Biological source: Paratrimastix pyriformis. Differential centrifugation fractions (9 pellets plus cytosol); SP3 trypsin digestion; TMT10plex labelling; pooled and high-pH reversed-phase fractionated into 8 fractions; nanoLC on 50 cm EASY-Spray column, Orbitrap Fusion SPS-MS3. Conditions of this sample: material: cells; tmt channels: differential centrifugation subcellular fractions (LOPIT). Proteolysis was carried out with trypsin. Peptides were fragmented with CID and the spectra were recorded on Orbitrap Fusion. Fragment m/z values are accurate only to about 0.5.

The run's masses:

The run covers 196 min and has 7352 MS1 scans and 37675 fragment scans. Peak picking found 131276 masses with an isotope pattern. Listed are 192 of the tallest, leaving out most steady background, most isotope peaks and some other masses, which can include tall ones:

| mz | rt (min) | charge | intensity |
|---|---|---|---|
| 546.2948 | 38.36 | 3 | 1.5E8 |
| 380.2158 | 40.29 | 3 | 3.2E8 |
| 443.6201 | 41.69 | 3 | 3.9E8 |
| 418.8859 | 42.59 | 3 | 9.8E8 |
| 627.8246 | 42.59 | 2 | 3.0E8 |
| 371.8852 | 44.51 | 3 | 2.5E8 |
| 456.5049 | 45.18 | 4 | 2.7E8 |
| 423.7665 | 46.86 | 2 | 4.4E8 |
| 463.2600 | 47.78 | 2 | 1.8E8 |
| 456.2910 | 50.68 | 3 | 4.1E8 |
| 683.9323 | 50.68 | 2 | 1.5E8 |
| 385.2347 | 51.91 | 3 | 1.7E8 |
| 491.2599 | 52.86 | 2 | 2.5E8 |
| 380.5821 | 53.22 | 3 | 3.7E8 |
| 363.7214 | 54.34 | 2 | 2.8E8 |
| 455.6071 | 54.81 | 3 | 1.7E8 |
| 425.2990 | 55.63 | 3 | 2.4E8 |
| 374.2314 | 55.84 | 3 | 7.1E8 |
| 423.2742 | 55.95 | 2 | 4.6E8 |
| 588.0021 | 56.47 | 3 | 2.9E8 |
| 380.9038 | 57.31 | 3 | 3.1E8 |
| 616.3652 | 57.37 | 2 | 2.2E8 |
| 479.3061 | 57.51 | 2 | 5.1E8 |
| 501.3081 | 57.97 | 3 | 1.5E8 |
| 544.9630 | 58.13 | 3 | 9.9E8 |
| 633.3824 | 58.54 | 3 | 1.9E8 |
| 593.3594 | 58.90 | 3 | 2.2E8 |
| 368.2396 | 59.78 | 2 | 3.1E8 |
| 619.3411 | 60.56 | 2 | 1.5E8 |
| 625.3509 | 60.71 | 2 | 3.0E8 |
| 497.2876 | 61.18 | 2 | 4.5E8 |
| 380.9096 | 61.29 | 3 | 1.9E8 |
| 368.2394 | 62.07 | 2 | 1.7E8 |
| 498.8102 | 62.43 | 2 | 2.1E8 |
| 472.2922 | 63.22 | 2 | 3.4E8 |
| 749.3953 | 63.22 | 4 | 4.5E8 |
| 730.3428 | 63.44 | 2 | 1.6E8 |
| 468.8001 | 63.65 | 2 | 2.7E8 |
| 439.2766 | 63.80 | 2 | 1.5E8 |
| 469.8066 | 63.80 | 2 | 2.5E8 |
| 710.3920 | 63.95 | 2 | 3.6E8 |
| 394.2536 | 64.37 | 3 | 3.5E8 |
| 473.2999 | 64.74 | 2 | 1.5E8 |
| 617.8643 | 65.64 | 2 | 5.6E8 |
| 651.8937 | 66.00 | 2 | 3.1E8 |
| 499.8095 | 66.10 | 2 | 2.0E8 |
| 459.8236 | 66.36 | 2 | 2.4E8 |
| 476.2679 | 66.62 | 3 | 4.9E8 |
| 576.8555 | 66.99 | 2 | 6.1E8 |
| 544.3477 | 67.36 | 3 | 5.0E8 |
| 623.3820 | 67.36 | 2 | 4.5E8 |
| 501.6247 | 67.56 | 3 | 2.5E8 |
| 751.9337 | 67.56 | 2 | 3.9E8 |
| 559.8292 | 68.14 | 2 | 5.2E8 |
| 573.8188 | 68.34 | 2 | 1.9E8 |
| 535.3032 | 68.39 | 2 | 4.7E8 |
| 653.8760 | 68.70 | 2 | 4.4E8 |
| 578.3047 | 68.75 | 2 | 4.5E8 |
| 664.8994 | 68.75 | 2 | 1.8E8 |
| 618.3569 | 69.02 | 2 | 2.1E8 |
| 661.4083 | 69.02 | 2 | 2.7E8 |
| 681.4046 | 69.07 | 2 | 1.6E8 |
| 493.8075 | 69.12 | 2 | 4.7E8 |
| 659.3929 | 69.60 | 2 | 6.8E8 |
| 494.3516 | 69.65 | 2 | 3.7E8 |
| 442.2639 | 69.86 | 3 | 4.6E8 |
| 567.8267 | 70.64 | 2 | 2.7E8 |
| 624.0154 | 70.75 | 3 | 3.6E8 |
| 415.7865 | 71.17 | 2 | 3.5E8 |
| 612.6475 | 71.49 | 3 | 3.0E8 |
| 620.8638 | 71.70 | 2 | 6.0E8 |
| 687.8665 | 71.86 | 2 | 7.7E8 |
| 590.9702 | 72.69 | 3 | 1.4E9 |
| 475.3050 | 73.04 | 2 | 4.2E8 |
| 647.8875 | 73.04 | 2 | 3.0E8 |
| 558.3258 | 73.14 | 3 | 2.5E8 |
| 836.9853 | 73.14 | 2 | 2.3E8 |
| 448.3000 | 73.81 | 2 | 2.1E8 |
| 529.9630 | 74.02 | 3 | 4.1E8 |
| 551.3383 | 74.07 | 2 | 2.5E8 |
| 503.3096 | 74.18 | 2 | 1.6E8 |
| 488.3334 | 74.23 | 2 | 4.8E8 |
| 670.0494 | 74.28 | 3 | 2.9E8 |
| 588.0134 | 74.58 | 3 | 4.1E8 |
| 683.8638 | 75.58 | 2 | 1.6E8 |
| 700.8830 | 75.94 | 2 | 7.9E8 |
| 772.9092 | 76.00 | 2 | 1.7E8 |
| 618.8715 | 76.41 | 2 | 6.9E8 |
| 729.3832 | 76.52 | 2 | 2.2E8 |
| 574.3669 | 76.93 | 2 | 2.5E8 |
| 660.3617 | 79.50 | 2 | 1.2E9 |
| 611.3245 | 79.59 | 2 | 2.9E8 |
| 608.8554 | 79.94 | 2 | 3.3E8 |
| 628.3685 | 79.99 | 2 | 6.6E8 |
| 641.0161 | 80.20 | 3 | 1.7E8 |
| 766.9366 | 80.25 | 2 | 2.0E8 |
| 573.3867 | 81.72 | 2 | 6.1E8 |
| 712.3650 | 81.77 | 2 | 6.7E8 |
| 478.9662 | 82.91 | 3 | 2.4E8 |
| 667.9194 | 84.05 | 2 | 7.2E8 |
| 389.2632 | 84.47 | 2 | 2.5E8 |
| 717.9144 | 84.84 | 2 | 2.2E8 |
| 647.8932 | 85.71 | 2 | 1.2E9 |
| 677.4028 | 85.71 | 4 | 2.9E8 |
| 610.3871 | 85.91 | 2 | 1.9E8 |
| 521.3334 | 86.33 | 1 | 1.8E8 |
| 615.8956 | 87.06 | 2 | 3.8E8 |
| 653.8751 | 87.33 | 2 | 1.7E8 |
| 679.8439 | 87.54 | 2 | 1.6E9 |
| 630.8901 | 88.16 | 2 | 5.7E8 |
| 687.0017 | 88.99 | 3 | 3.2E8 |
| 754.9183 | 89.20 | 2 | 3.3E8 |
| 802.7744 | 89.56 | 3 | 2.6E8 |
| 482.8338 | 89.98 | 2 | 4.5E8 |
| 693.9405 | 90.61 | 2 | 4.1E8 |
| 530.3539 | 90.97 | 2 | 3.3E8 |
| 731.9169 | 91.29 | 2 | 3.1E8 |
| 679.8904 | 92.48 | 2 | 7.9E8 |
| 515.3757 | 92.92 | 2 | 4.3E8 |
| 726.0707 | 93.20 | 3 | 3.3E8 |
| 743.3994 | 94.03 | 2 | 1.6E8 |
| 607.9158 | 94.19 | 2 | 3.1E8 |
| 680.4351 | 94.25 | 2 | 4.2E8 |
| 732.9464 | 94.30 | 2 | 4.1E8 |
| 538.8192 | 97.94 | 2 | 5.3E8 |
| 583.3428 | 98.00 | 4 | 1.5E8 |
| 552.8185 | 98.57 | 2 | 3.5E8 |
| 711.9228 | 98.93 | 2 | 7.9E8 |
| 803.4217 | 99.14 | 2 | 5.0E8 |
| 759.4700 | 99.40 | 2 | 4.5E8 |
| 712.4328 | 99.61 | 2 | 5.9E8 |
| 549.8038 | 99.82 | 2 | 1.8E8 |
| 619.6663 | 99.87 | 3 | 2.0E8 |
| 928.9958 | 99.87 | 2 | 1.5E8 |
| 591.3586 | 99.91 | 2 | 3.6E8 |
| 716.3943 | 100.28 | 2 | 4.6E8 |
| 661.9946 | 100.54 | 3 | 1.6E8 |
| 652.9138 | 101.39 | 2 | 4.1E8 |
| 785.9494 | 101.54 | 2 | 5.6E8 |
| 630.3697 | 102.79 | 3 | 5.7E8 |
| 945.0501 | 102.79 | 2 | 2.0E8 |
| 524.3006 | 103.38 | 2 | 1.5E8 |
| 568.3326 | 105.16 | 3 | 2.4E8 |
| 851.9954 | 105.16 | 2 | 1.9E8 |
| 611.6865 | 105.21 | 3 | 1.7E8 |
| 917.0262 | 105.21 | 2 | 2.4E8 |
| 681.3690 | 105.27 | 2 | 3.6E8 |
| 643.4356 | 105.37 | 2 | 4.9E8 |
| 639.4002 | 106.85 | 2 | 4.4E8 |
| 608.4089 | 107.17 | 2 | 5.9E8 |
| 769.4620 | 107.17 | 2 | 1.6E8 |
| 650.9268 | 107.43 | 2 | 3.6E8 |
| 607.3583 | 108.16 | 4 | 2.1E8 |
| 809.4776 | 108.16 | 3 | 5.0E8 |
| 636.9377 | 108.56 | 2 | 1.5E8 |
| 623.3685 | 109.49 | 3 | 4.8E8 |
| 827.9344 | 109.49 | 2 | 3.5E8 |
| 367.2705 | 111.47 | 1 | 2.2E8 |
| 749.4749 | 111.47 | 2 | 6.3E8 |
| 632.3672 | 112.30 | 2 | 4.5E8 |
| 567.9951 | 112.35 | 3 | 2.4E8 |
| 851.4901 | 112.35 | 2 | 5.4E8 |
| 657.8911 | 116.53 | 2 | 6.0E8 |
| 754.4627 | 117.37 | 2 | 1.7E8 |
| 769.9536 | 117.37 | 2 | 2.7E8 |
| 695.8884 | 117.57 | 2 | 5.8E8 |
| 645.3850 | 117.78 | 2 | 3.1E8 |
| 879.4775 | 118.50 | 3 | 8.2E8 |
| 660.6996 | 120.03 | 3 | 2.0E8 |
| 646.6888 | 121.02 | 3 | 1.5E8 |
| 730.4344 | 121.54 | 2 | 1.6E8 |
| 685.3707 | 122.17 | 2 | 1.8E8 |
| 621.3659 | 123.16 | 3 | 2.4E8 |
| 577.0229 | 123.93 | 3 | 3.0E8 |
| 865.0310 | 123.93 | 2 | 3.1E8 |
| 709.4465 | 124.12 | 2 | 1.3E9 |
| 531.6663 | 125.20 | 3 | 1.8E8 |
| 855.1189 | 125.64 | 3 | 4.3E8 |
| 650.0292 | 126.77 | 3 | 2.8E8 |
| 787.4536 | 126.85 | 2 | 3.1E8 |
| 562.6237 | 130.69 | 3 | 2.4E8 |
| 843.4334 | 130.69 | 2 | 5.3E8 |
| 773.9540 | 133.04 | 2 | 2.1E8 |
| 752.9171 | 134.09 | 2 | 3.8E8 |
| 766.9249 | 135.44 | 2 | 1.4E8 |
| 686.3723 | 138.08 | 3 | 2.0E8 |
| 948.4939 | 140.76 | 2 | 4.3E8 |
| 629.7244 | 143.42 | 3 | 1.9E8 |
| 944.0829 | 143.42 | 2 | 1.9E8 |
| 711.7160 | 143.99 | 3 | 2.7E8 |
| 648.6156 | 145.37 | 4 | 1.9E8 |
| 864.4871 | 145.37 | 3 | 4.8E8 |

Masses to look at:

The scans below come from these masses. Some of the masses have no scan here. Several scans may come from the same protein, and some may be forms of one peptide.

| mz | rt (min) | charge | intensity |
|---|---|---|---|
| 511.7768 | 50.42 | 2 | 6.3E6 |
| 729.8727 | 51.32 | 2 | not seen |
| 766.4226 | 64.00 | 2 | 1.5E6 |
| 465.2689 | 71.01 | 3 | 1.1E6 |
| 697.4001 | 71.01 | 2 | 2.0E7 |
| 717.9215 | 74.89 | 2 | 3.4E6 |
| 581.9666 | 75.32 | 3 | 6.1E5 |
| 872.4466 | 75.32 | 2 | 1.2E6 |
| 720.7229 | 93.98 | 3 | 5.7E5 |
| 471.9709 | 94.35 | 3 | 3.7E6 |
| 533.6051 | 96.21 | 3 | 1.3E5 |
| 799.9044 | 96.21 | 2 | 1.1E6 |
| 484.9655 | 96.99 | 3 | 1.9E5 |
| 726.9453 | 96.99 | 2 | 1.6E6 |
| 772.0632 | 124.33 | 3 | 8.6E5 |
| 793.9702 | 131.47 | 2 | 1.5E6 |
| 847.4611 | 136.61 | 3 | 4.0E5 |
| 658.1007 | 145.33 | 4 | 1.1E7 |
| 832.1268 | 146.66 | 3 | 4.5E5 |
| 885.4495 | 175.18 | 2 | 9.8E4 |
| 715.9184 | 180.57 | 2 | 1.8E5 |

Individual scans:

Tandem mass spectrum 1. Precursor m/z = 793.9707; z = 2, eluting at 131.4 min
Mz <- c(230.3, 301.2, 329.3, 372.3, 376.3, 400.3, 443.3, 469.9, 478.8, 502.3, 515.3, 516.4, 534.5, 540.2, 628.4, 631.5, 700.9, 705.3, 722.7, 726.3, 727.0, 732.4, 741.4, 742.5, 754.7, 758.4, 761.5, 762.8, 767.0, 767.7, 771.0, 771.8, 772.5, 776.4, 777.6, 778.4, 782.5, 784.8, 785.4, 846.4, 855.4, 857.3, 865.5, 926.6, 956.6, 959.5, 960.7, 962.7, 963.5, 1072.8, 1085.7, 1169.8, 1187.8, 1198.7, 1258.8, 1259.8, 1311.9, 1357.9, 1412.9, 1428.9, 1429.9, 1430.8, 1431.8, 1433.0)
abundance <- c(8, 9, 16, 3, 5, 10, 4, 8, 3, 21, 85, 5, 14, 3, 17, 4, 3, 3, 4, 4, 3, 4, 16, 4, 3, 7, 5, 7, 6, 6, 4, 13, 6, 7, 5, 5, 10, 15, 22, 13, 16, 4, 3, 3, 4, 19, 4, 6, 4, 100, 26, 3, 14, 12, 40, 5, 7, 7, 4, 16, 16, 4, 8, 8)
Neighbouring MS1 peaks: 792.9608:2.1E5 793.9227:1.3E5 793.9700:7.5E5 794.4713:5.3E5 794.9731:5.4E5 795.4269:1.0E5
Hits:
- (tmt)-VADILNTELLTR, confident
Fragment ions:
301.2: a1
329.3: b1
400.3: b2
502.3: y4
515.3: b3
516.4: b3 M+1
628.4: b4
631.5: y5
732.4: y6
741.4: b5
742.5: b5 M+1
784.8: parent-H2O^2
846.4: y7
855.4: b6
956.6: b7
959.5: y8
1072.8: y9
1085.7: b8
1169.8: y10-H2O
1187.8: y10
1198.7: b9
1258.8: y11
1259.8: y11 M+1
1311.9: b10
1412.9: b11

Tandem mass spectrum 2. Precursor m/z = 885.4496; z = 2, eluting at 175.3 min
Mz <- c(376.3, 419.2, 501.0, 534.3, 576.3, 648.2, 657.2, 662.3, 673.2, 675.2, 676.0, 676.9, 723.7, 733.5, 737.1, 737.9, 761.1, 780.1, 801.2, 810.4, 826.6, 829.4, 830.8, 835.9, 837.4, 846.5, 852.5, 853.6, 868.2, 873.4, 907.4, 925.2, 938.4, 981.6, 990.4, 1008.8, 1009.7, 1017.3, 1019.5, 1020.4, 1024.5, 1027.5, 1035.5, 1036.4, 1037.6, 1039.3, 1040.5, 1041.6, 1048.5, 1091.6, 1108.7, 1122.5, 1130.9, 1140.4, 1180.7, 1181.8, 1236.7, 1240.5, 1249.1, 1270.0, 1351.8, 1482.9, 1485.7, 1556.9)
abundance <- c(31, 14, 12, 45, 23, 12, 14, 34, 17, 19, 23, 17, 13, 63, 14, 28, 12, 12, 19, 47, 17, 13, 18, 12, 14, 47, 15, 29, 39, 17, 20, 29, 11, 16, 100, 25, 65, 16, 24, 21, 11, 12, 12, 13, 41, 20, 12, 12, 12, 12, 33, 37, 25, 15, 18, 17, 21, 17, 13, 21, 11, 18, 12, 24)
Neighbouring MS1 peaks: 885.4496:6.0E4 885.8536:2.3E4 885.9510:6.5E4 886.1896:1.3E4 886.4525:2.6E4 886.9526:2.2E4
Hits:
- NVADTFLYLAQDMLR, confident
Fragment ions:
419.2: y3
534.3: y4
648.2: b6
662.3: y5
733.5: y6
829.4: y7-NH3
846.5: y7
1009.7: y8
1019.5: b9-H2O
1037.6: b9
1091.6: b10-NH3
1108.7: b10
1122.5: y9
1236.7: b11
1270.0: y10
1351.8: b12
1482.9: b13
1485.7: y12
1556.9: y13

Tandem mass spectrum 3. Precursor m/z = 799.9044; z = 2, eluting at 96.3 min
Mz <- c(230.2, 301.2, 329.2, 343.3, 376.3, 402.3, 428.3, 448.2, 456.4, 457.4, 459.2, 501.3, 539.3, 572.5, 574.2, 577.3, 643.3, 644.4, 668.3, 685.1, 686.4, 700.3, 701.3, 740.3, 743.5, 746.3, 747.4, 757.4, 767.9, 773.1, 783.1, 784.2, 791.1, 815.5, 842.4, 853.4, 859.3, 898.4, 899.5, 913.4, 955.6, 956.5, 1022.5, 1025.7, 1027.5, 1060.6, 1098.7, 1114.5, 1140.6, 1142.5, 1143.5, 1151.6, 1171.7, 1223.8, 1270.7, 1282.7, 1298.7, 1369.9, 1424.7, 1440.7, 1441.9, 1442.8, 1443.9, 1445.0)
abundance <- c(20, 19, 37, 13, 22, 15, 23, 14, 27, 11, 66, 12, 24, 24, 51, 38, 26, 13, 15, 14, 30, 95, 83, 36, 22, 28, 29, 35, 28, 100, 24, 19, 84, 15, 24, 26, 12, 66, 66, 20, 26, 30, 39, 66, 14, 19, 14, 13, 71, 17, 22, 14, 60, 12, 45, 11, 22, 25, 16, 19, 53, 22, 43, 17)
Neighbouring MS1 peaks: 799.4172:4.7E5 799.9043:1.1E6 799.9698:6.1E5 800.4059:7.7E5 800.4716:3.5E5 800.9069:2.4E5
Hits:
- (tmt)-AFEYLGDDAAAAR, confident
Fragment ions:
301.2: b1
448.2: b2
459.2: y5
574.2: y6
577.3: b3
740.3: b4
746.3: y8
791.1: parent-H2O^2
842.4: y9-NH3
853.4: b5
859.3: y9
1022.5: y10
1140.6: b8
1151.6: y11
1282.7: b10
1298.7: y12
1424.7: b12

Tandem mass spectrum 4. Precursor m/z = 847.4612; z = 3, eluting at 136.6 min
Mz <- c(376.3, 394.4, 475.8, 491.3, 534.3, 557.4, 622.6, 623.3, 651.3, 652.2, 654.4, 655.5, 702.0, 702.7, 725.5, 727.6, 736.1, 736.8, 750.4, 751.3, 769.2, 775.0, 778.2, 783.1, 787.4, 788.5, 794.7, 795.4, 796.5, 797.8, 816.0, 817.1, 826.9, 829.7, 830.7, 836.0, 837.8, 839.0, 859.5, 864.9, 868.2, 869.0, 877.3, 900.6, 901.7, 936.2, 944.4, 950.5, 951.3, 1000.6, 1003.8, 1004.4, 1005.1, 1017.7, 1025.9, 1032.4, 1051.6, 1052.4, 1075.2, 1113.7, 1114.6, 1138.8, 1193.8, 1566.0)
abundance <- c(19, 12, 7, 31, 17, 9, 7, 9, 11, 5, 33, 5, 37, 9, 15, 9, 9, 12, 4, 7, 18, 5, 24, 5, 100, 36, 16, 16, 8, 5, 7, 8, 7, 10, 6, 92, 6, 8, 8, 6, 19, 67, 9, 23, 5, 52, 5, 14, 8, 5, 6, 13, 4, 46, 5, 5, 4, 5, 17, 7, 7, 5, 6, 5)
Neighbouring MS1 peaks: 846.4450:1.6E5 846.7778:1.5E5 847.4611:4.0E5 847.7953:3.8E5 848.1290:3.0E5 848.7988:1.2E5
Hits:
- (tmt)-IALTDADALMGTSTYPGVGTK(tmt), probable
Fragment ions:
376.3: y1
394.4: y6^2
475.8: y7^2
534.3: y3
557.4: b9^2
623.3: b10^2
651.3: b11^2
702.0: b12^2
725.5: b5-H2O
736.8: b13-H2O^2 or b13-NH3^2
787.4: y6
788.5: y6 M+1
877.3: b15^2
950.5: y7
951.3: y7 M+1
1000.6: b8
1004.4: b18^2
1032.4: b19^2
1051.6: y8
1113.7: b9
1138.8: y9

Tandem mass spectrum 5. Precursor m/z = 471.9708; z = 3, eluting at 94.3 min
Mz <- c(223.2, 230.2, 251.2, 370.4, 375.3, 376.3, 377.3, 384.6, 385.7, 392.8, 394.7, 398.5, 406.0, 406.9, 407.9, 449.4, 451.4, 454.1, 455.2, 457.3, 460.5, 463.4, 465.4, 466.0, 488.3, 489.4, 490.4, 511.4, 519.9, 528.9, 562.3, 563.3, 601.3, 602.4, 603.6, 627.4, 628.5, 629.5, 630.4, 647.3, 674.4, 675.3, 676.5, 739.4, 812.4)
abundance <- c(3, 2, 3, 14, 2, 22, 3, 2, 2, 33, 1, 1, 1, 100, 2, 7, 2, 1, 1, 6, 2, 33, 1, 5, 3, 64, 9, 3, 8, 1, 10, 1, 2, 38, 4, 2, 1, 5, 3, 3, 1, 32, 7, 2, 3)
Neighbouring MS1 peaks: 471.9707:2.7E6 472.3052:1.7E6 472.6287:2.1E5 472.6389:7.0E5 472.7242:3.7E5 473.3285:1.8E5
Hits:
- (tmt)-FGQIHILK(tmt), confident
Fragment ions:
370.4: y4^2
376.3: y1
406.9: b5^2
463.4: b6^2
466.0: parent-H2O^3
489.4: y2
490.4: y2 M+1
562.3: b3
563.3: b3 M+1
602.4: y3
603.6: y3 M+1
675.3: b4
676.5: b4 M+1
739.4: y4
812.4: b5

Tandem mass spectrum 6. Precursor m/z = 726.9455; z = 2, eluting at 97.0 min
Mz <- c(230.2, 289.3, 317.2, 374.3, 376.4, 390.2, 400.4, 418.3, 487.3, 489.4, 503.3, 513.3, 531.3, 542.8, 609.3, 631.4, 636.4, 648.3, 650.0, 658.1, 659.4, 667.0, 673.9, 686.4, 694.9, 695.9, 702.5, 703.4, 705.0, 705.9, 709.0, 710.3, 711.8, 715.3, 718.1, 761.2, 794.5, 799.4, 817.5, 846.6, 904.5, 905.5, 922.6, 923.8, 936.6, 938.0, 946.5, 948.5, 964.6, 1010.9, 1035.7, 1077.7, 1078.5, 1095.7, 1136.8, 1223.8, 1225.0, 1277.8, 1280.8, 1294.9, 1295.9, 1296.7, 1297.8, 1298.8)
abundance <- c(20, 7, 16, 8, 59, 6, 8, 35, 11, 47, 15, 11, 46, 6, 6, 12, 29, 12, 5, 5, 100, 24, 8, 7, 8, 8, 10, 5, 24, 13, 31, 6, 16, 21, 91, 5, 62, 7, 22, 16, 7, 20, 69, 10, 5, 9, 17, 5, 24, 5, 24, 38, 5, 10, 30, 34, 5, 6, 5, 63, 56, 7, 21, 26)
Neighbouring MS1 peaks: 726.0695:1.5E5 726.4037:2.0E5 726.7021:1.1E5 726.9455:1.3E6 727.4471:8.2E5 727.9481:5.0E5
Hits:
- (tmt)-STIQASFLK(tmt), confident
Fragment ions:
289.3: a1
317.2: b1
376.4: y1
390.2: a2
400.4: b2-H2O
418.3: b2
489.4: y2
503.3: a3
513.3: b3-H2O
531.3: b3
631.4: a4
636.4: y3
659.4: b4
702.5: a5
718.1: parent-H2O^2
794.5: y5
799.4: b6-H2O
817.5: b6
904.5: y6-H2O
905.5: y6-NH3
922.6: y6
936.6: a7
946.5: b7-H2O
964.6: b7
1035.7: y7
1077.7: b8
1078.5: b8 M+1
1136.8: y8

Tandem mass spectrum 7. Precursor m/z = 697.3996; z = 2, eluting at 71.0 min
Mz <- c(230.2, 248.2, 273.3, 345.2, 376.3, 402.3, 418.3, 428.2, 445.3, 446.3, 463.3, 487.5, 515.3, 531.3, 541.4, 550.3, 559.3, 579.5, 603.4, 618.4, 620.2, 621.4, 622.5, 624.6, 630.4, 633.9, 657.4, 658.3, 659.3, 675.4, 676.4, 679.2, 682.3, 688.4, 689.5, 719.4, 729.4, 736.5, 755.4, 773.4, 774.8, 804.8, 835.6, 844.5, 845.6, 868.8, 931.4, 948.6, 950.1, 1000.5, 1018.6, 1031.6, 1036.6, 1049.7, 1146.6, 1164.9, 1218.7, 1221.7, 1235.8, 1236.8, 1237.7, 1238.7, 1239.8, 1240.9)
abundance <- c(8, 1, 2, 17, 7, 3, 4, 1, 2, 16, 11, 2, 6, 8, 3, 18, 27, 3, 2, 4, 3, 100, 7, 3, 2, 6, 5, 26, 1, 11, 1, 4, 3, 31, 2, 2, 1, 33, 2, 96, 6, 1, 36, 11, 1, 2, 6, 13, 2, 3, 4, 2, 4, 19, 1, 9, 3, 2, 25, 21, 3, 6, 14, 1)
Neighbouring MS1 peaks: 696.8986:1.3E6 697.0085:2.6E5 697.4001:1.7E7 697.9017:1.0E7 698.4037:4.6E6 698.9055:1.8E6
Hits:
- (tmt)-DTIVDASSK(tmt), confident
Fragment ions:
345.2: b1
376.3: y1
428.2: b2-H2O
446.3: b2
463.3: y2
531.3: a3
541.4: b3-H2O
550.3: y3
559.3: b3
603.4: y4-H2O
621.4: y4
622.5: y4 M+1
630.4: a4
658.3: b4
659.3: b4 M+1
688.4: parent-H2O^2
736.5: y5
773.4: b5
835.6: y6
844.5: b6
845.6: b6 M+1
931.4: b7
948.6: y7
1000.5: b8-H2O
1018.6: b8
1031.6: y8-H2O
1049.7: y8

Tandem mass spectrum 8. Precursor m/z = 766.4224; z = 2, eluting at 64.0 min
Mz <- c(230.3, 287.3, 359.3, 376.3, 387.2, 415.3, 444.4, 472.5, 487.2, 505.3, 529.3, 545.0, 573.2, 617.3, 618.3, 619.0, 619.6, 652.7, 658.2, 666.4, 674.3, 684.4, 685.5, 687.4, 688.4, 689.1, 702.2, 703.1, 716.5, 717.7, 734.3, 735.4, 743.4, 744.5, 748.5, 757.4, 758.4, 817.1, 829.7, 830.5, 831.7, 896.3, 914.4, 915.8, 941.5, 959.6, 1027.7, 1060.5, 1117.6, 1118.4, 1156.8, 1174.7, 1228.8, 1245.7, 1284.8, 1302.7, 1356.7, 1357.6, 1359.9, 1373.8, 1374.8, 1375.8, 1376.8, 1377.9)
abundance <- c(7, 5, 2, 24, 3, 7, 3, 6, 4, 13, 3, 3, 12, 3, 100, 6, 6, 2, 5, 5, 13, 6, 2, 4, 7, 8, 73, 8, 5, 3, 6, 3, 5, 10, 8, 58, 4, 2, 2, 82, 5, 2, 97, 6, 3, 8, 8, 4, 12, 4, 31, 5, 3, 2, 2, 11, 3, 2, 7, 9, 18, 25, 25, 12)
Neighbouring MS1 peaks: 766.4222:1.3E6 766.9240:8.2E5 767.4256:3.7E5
Hits:
- (tmt)-GQGTEPDIEK(tmt), confident
Fragment ions:
287.3: b1
359.3: y1-NH3
376.3: y1
387.2: a2
415.3: b2
444.4: a3
487.2: y2-H2O
505.3: y2
573.2: b4
618.3: y3
684.4: b5-H2O
702.2: b5
703.1: b5 M+1
716.5: y4-NH3
717.7: y4-NH3 M+1
757.4: parent-H2O^2
830.5: y5
831.7: y5 M+1
914.4: b7
941.5: y6-H2O
959.6: y6
1027.7: b8
1060.5: y7
1117.6: y8
1156.8: b9
1228.8: y9-NH3
1245.7: y9

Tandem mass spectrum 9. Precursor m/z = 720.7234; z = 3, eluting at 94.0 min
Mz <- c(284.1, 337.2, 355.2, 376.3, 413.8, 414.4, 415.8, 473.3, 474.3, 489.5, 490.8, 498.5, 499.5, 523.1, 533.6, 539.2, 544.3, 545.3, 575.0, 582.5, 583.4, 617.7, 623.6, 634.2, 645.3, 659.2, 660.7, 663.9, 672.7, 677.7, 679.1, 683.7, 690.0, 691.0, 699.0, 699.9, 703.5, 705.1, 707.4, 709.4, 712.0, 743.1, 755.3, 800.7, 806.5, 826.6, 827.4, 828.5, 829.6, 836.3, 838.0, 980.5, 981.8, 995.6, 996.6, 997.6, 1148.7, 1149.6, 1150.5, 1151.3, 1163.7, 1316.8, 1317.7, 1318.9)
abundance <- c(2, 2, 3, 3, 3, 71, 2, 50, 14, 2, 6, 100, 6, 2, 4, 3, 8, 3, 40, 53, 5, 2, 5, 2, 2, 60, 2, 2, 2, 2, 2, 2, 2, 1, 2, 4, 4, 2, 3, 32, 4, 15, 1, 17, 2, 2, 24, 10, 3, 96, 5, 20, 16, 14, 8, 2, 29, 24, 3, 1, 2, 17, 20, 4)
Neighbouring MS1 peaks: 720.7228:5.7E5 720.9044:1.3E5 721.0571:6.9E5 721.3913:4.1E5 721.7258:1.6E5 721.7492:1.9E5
Hits: not identified

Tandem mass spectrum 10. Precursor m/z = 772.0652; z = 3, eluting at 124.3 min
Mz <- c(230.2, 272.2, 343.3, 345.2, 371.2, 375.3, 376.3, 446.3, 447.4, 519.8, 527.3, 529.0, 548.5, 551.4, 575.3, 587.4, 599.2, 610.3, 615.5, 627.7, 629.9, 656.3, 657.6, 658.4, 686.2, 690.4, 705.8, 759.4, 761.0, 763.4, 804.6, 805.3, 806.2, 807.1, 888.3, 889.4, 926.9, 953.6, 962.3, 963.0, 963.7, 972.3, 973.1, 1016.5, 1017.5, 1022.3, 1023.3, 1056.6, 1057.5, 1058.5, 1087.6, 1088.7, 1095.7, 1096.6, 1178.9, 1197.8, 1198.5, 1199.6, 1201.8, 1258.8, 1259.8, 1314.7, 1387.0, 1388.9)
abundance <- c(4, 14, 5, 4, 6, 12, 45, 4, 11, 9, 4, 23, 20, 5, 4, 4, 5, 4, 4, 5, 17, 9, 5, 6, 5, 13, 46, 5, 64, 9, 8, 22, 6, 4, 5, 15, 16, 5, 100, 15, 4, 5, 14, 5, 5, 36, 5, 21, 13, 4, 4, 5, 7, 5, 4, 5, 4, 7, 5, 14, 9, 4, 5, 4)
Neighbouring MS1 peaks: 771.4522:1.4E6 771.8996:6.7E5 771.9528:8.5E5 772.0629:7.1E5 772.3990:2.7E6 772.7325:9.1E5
Hits:
- (tmt)-LGYIYQAGYPAEGMEAVPR, probable
Fragment ions:
272.2: y2
343.3: b1
371.2: y3
519.8: y10-H2O^2 or b7^2
529.0: y10^2
548.5: b8^2
629.9: b9^2 or y12-H2O^2
759.4: y7
888.3: y8
963.7: b16-H2O^2
1022.3: b17^2
1056.6: y10
1057.5: y10 M+1
1095.7: b8
1096.6: b8 M+1
1258.8: b9
1259.8: b9 M+1

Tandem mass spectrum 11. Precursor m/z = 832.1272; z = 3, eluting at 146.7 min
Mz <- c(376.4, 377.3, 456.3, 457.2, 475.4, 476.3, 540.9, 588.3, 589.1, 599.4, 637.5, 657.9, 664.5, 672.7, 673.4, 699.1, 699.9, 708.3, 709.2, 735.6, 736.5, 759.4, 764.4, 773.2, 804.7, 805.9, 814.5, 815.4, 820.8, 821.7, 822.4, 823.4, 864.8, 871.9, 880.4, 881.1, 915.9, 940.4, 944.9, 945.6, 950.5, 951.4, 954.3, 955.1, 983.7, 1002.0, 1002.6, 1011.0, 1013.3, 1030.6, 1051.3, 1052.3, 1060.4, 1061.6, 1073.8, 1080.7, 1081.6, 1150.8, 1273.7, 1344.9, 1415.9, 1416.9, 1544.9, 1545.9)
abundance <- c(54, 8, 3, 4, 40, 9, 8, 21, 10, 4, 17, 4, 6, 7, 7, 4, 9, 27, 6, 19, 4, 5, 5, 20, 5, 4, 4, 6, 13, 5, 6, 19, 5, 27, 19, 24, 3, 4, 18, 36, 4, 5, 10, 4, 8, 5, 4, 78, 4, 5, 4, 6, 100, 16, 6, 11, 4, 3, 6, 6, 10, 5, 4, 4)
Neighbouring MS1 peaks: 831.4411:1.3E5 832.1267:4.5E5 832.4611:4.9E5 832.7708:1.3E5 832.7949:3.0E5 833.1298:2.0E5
Hits:
- (tmt)-LLMSNELNEAAEQSFLVK(tmt), confident
Fragment ions:
376.4: y1
377.3: y1 M+1
456.3: b2
475.4: y2
476.3: y2 M+1
637.5: b9^2
708.3: b11^2
735.6: y4
736.5: y4 M+1
773.2: b12^2
880.4: b14^2
954.3: b15^2
1011.0: b16^2
1030.6: b7
1060.4: b17^2
1150.8: y8
1273.7: b9
1344.9: b10
1415.9: b11
1416.9: b11 M+1
1544.9: b12
1545.9: b12 M+1

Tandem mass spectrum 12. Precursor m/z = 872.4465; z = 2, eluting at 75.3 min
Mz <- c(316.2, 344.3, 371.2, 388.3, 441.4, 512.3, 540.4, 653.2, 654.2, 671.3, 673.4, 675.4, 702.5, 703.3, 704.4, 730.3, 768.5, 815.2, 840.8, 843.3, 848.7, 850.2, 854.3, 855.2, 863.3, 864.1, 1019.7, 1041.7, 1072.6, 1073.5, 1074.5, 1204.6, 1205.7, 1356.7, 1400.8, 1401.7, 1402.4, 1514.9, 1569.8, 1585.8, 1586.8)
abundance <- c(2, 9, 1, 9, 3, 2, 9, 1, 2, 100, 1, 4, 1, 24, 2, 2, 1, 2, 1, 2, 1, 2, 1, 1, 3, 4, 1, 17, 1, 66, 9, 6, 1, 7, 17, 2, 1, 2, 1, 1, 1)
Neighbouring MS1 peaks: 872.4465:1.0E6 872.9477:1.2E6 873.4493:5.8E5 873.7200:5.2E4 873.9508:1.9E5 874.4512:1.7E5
Hits:
- (tmt)-NPVYPTGDPADNVR, confident
Fragment ions:
344.3: b1
388.3: y3
441.4: b2
540.4: b3
654.2: y6-NH3
671.3: y6
675.4: a4
703.3: b4
704.4: b4 M+1
1041.7: y10
1073.5: b8
1074.5: b8 M+1
1204.6: y11
1205.7: y11 M+1
1356.7: b11
1400.8: y13
1401.7: y13 M+1
1569.8: b13

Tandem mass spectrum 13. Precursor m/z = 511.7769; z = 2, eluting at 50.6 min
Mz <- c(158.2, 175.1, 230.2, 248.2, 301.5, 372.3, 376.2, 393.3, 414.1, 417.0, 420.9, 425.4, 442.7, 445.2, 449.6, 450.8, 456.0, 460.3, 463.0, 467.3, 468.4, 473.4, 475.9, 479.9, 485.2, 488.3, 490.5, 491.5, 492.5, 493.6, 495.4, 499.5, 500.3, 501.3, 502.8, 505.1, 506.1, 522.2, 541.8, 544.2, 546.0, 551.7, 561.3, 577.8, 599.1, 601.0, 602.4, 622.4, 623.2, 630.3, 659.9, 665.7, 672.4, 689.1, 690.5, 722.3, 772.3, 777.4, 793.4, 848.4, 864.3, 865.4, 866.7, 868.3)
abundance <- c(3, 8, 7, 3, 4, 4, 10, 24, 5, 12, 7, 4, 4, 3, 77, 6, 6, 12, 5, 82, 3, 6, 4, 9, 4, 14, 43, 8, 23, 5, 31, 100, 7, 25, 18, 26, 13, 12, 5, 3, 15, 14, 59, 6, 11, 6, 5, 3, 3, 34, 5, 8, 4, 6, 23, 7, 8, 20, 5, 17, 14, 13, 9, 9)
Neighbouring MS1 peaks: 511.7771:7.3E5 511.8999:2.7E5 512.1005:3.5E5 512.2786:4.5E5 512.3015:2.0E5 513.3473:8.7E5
Hits:
- (tmt)-AAEEFAR, likely
Fragment ions:
158.2: y1-NH3
175.1: y1
372.3: b2
376.2: y3-NH3
393.3: y3
473.4: a3
501.3: b3
502.8: parent-H2O^2
505.1: y4-NH3
522.2: y4
602.4: a4
630.3: b4
722.3: y6
777.4: b5
848.4: b6

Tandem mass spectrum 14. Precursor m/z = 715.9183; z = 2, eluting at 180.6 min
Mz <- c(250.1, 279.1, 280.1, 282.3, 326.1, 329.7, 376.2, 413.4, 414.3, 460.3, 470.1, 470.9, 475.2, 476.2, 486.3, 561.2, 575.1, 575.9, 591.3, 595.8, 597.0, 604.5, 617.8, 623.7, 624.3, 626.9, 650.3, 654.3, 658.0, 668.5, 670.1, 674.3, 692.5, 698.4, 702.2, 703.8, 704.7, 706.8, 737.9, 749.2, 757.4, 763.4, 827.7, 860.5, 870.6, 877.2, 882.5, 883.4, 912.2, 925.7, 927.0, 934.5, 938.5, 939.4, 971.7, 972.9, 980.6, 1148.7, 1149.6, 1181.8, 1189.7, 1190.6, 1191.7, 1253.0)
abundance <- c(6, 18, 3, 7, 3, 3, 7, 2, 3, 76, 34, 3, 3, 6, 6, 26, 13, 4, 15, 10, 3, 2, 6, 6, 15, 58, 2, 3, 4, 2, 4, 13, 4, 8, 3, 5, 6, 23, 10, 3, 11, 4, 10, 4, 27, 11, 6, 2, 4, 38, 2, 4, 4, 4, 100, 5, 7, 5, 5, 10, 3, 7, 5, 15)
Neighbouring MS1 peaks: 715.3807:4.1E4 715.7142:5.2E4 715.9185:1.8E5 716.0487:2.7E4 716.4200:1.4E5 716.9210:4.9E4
Hits:
- (tmt)-FALPVLTPLAC(cam), confident
Fragment ions:
250.1: y2
460.3: y4
561.2: y5 or b3
674.3: y6
706.8: parent-H2O^2
757.4: b5
870.6: y8 or b6
971.7: b7
972.9: b7 M+1
1181.8: b9
1253.0: b10

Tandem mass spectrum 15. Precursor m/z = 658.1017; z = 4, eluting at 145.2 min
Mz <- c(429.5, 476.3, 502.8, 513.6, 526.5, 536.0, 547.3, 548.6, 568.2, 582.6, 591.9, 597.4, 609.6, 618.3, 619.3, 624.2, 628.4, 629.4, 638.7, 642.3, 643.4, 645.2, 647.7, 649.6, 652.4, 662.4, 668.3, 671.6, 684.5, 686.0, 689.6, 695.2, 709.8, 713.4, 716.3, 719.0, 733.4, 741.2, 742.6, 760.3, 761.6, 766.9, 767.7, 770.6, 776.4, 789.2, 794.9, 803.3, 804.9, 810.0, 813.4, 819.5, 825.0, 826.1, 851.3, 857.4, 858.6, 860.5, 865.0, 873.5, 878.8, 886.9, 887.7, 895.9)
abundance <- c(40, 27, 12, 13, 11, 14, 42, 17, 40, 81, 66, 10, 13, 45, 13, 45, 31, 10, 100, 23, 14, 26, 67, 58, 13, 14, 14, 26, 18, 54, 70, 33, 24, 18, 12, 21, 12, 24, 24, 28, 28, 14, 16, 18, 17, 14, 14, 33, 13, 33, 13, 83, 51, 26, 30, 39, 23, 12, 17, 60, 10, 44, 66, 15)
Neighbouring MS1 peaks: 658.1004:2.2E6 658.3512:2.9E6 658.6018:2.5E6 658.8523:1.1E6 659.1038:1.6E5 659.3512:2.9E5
Hits: unassigned

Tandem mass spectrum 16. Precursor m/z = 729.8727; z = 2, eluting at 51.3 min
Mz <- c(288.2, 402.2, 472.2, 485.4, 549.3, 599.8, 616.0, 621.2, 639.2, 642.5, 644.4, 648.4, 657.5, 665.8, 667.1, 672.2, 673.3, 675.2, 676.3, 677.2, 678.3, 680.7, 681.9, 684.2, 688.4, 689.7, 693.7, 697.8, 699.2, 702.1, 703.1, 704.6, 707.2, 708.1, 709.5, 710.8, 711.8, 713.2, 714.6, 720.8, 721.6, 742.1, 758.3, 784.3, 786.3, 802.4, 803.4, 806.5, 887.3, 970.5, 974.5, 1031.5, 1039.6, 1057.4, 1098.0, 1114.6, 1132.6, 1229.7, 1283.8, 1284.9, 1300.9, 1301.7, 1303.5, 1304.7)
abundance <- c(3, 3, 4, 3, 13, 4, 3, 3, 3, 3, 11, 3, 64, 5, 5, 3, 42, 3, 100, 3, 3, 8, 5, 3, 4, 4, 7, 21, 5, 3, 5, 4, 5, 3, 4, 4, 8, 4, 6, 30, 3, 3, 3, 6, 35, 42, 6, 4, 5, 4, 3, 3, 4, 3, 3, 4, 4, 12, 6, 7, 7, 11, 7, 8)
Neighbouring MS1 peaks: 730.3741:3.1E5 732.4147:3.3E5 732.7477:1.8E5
Hits:
- (tmt)-PTGGDEPSSGGLR, confident
Fragment ions:
288.2: y2
402.2: y4
472.2: y5-NH3
485.4: b3
639.2: b5-H2O
657.5: b5
673.3: y7
720.8: parent-H2O^2
784.3: y8-H2O
786.3: b6
802.4: y8
803.4: y8 M+1
970.5: b8
974.5: y10
1031.5: y11
1039.6: b9-H2O
1057.4: b9
1132.6: y12

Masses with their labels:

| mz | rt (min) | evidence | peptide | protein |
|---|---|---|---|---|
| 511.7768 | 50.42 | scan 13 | (tmt)-AAEEFAR (uncertain) | Ras-related protein Rab-21 (A0ABQ8UM07), if the peptide is right |
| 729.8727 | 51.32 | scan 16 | (tmt)-PTGGDEPSSGGLR | Ras-related protein Rab-21 (A0ABQ8UM07) |
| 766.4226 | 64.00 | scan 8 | (tmt)-GQGTEPDIEK(tmt) | Sel1 repeat family protein (A0ABQ8UR09) |
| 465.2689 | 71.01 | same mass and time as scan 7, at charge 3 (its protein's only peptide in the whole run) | (tmt)-DTIVDASSK(tmt) | Signal peptidase complex subunit 2 (A0ABQ8UFU5) (rests on one peptide) |
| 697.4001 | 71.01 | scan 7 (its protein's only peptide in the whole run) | (tmt)-DTIVDASSK(tmt) | Signal peptidase complex subunit 2 (A0ABQ8UFU5) (rests on one peptide) |
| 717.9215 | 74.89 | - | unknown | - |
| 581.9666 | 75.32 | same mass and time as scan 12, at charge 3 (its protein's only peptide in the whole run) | (tmt)-NPVYPTGDPADNVR | Viral a-type inclusion protein (A0ABQ8U2U8) (rests on one peptide) |
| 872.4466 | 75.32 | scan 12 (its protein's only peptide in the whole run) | (tmt)-NPVYPTGDPADNVR | Viral a-type inclusion protein (A0ABQ8U2U8) (rests on one peptide) |
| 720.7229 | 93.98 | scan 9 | unknown | - |
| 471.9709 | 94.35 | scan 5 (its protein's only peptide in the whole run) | (tmt)-FGQIHILK(tmt) | Uncharacterized protein (A0ABQ8UW39) (rests on one peptide) |
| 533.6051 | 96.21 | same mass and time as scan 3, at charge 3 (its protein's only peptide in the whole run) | (tmt)-AFEYLGDDAAAAR | Box H/ACA snoRNP assembly protein Shq1 (A0ABQ8U8T7) (rests on one peptide) |
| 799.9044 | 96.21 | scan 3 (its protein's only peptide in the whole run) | (tmt)-AFEYLGDDAAAAR | Box H/ACA snoRNP assembly protein Shq1 (A0ABQ8U8T7) (rests on one peptide) |
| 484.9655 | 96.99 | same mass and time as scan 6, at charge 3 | (tmt)-STIQASFLK(tmt) | Ras-related protein Rab-21 (A0ABQ8UM07) |
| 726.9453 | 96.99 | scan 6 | (tmt)-STIQASFLK(tmt) | Ras-related protein Rab-21 (A0ABQ8UM07) |
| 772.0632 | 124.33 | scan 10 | (tmt)-LGYIYQAGYPAEGMEAVPR | Sel1 repeat family protein (A0ABQ8UR09) |
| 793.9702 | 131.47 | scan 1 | (tmt)-VADILNTELLTR | CULlin protein 1 (A0ABQ8U736) |
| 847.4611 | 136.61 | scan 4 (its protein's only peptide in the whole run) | (tmt)-IALTDADALMGTSTYPGVGTK(tmt) | Uncharacterized protein (A0ABQ8UB37) (rests on one peptide) |
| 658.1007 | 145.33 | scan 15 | unknown | - |
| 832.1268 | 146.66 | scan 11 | (tmt)-LLMSNELNEAAEQSFLVK(tmt) | CULlin protein 1 (A0ABQ8U736) |
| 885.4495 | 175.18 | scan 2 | NVADTFLYLAQDMLR | Ras-related protein Rab-21 (A0ABQ8UM07) |
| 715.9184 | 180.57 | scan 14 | (tmt)-FALPVLTPLAC(cam) | CULlin protein 1 (A0ABQ8U736) |

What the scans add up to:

- Scans 1, 11 and 14: 3 peptides of CULlin protein 1 (PAPYR_9949, A0ABQ8U736). These scans cover residues 259-270, 451-468 and 693-703 of its 2142 residues.
- Scans 2, 6 and 16: 3 peptides of Ras-related protein Rab-21 (PAPYR_3603, A0ABQ8UM07). These scans cover residues 34-42, 152-166 and 174-186 of its 200 residues. Scan 13 may belong here too.
- Scans 8 and 10: 2 peptides of Sel1 repeat family protein (PAPYR_2191, A0ABQ8UR09). These scans cover residues 157-166 and 186-204 of its 429 residues.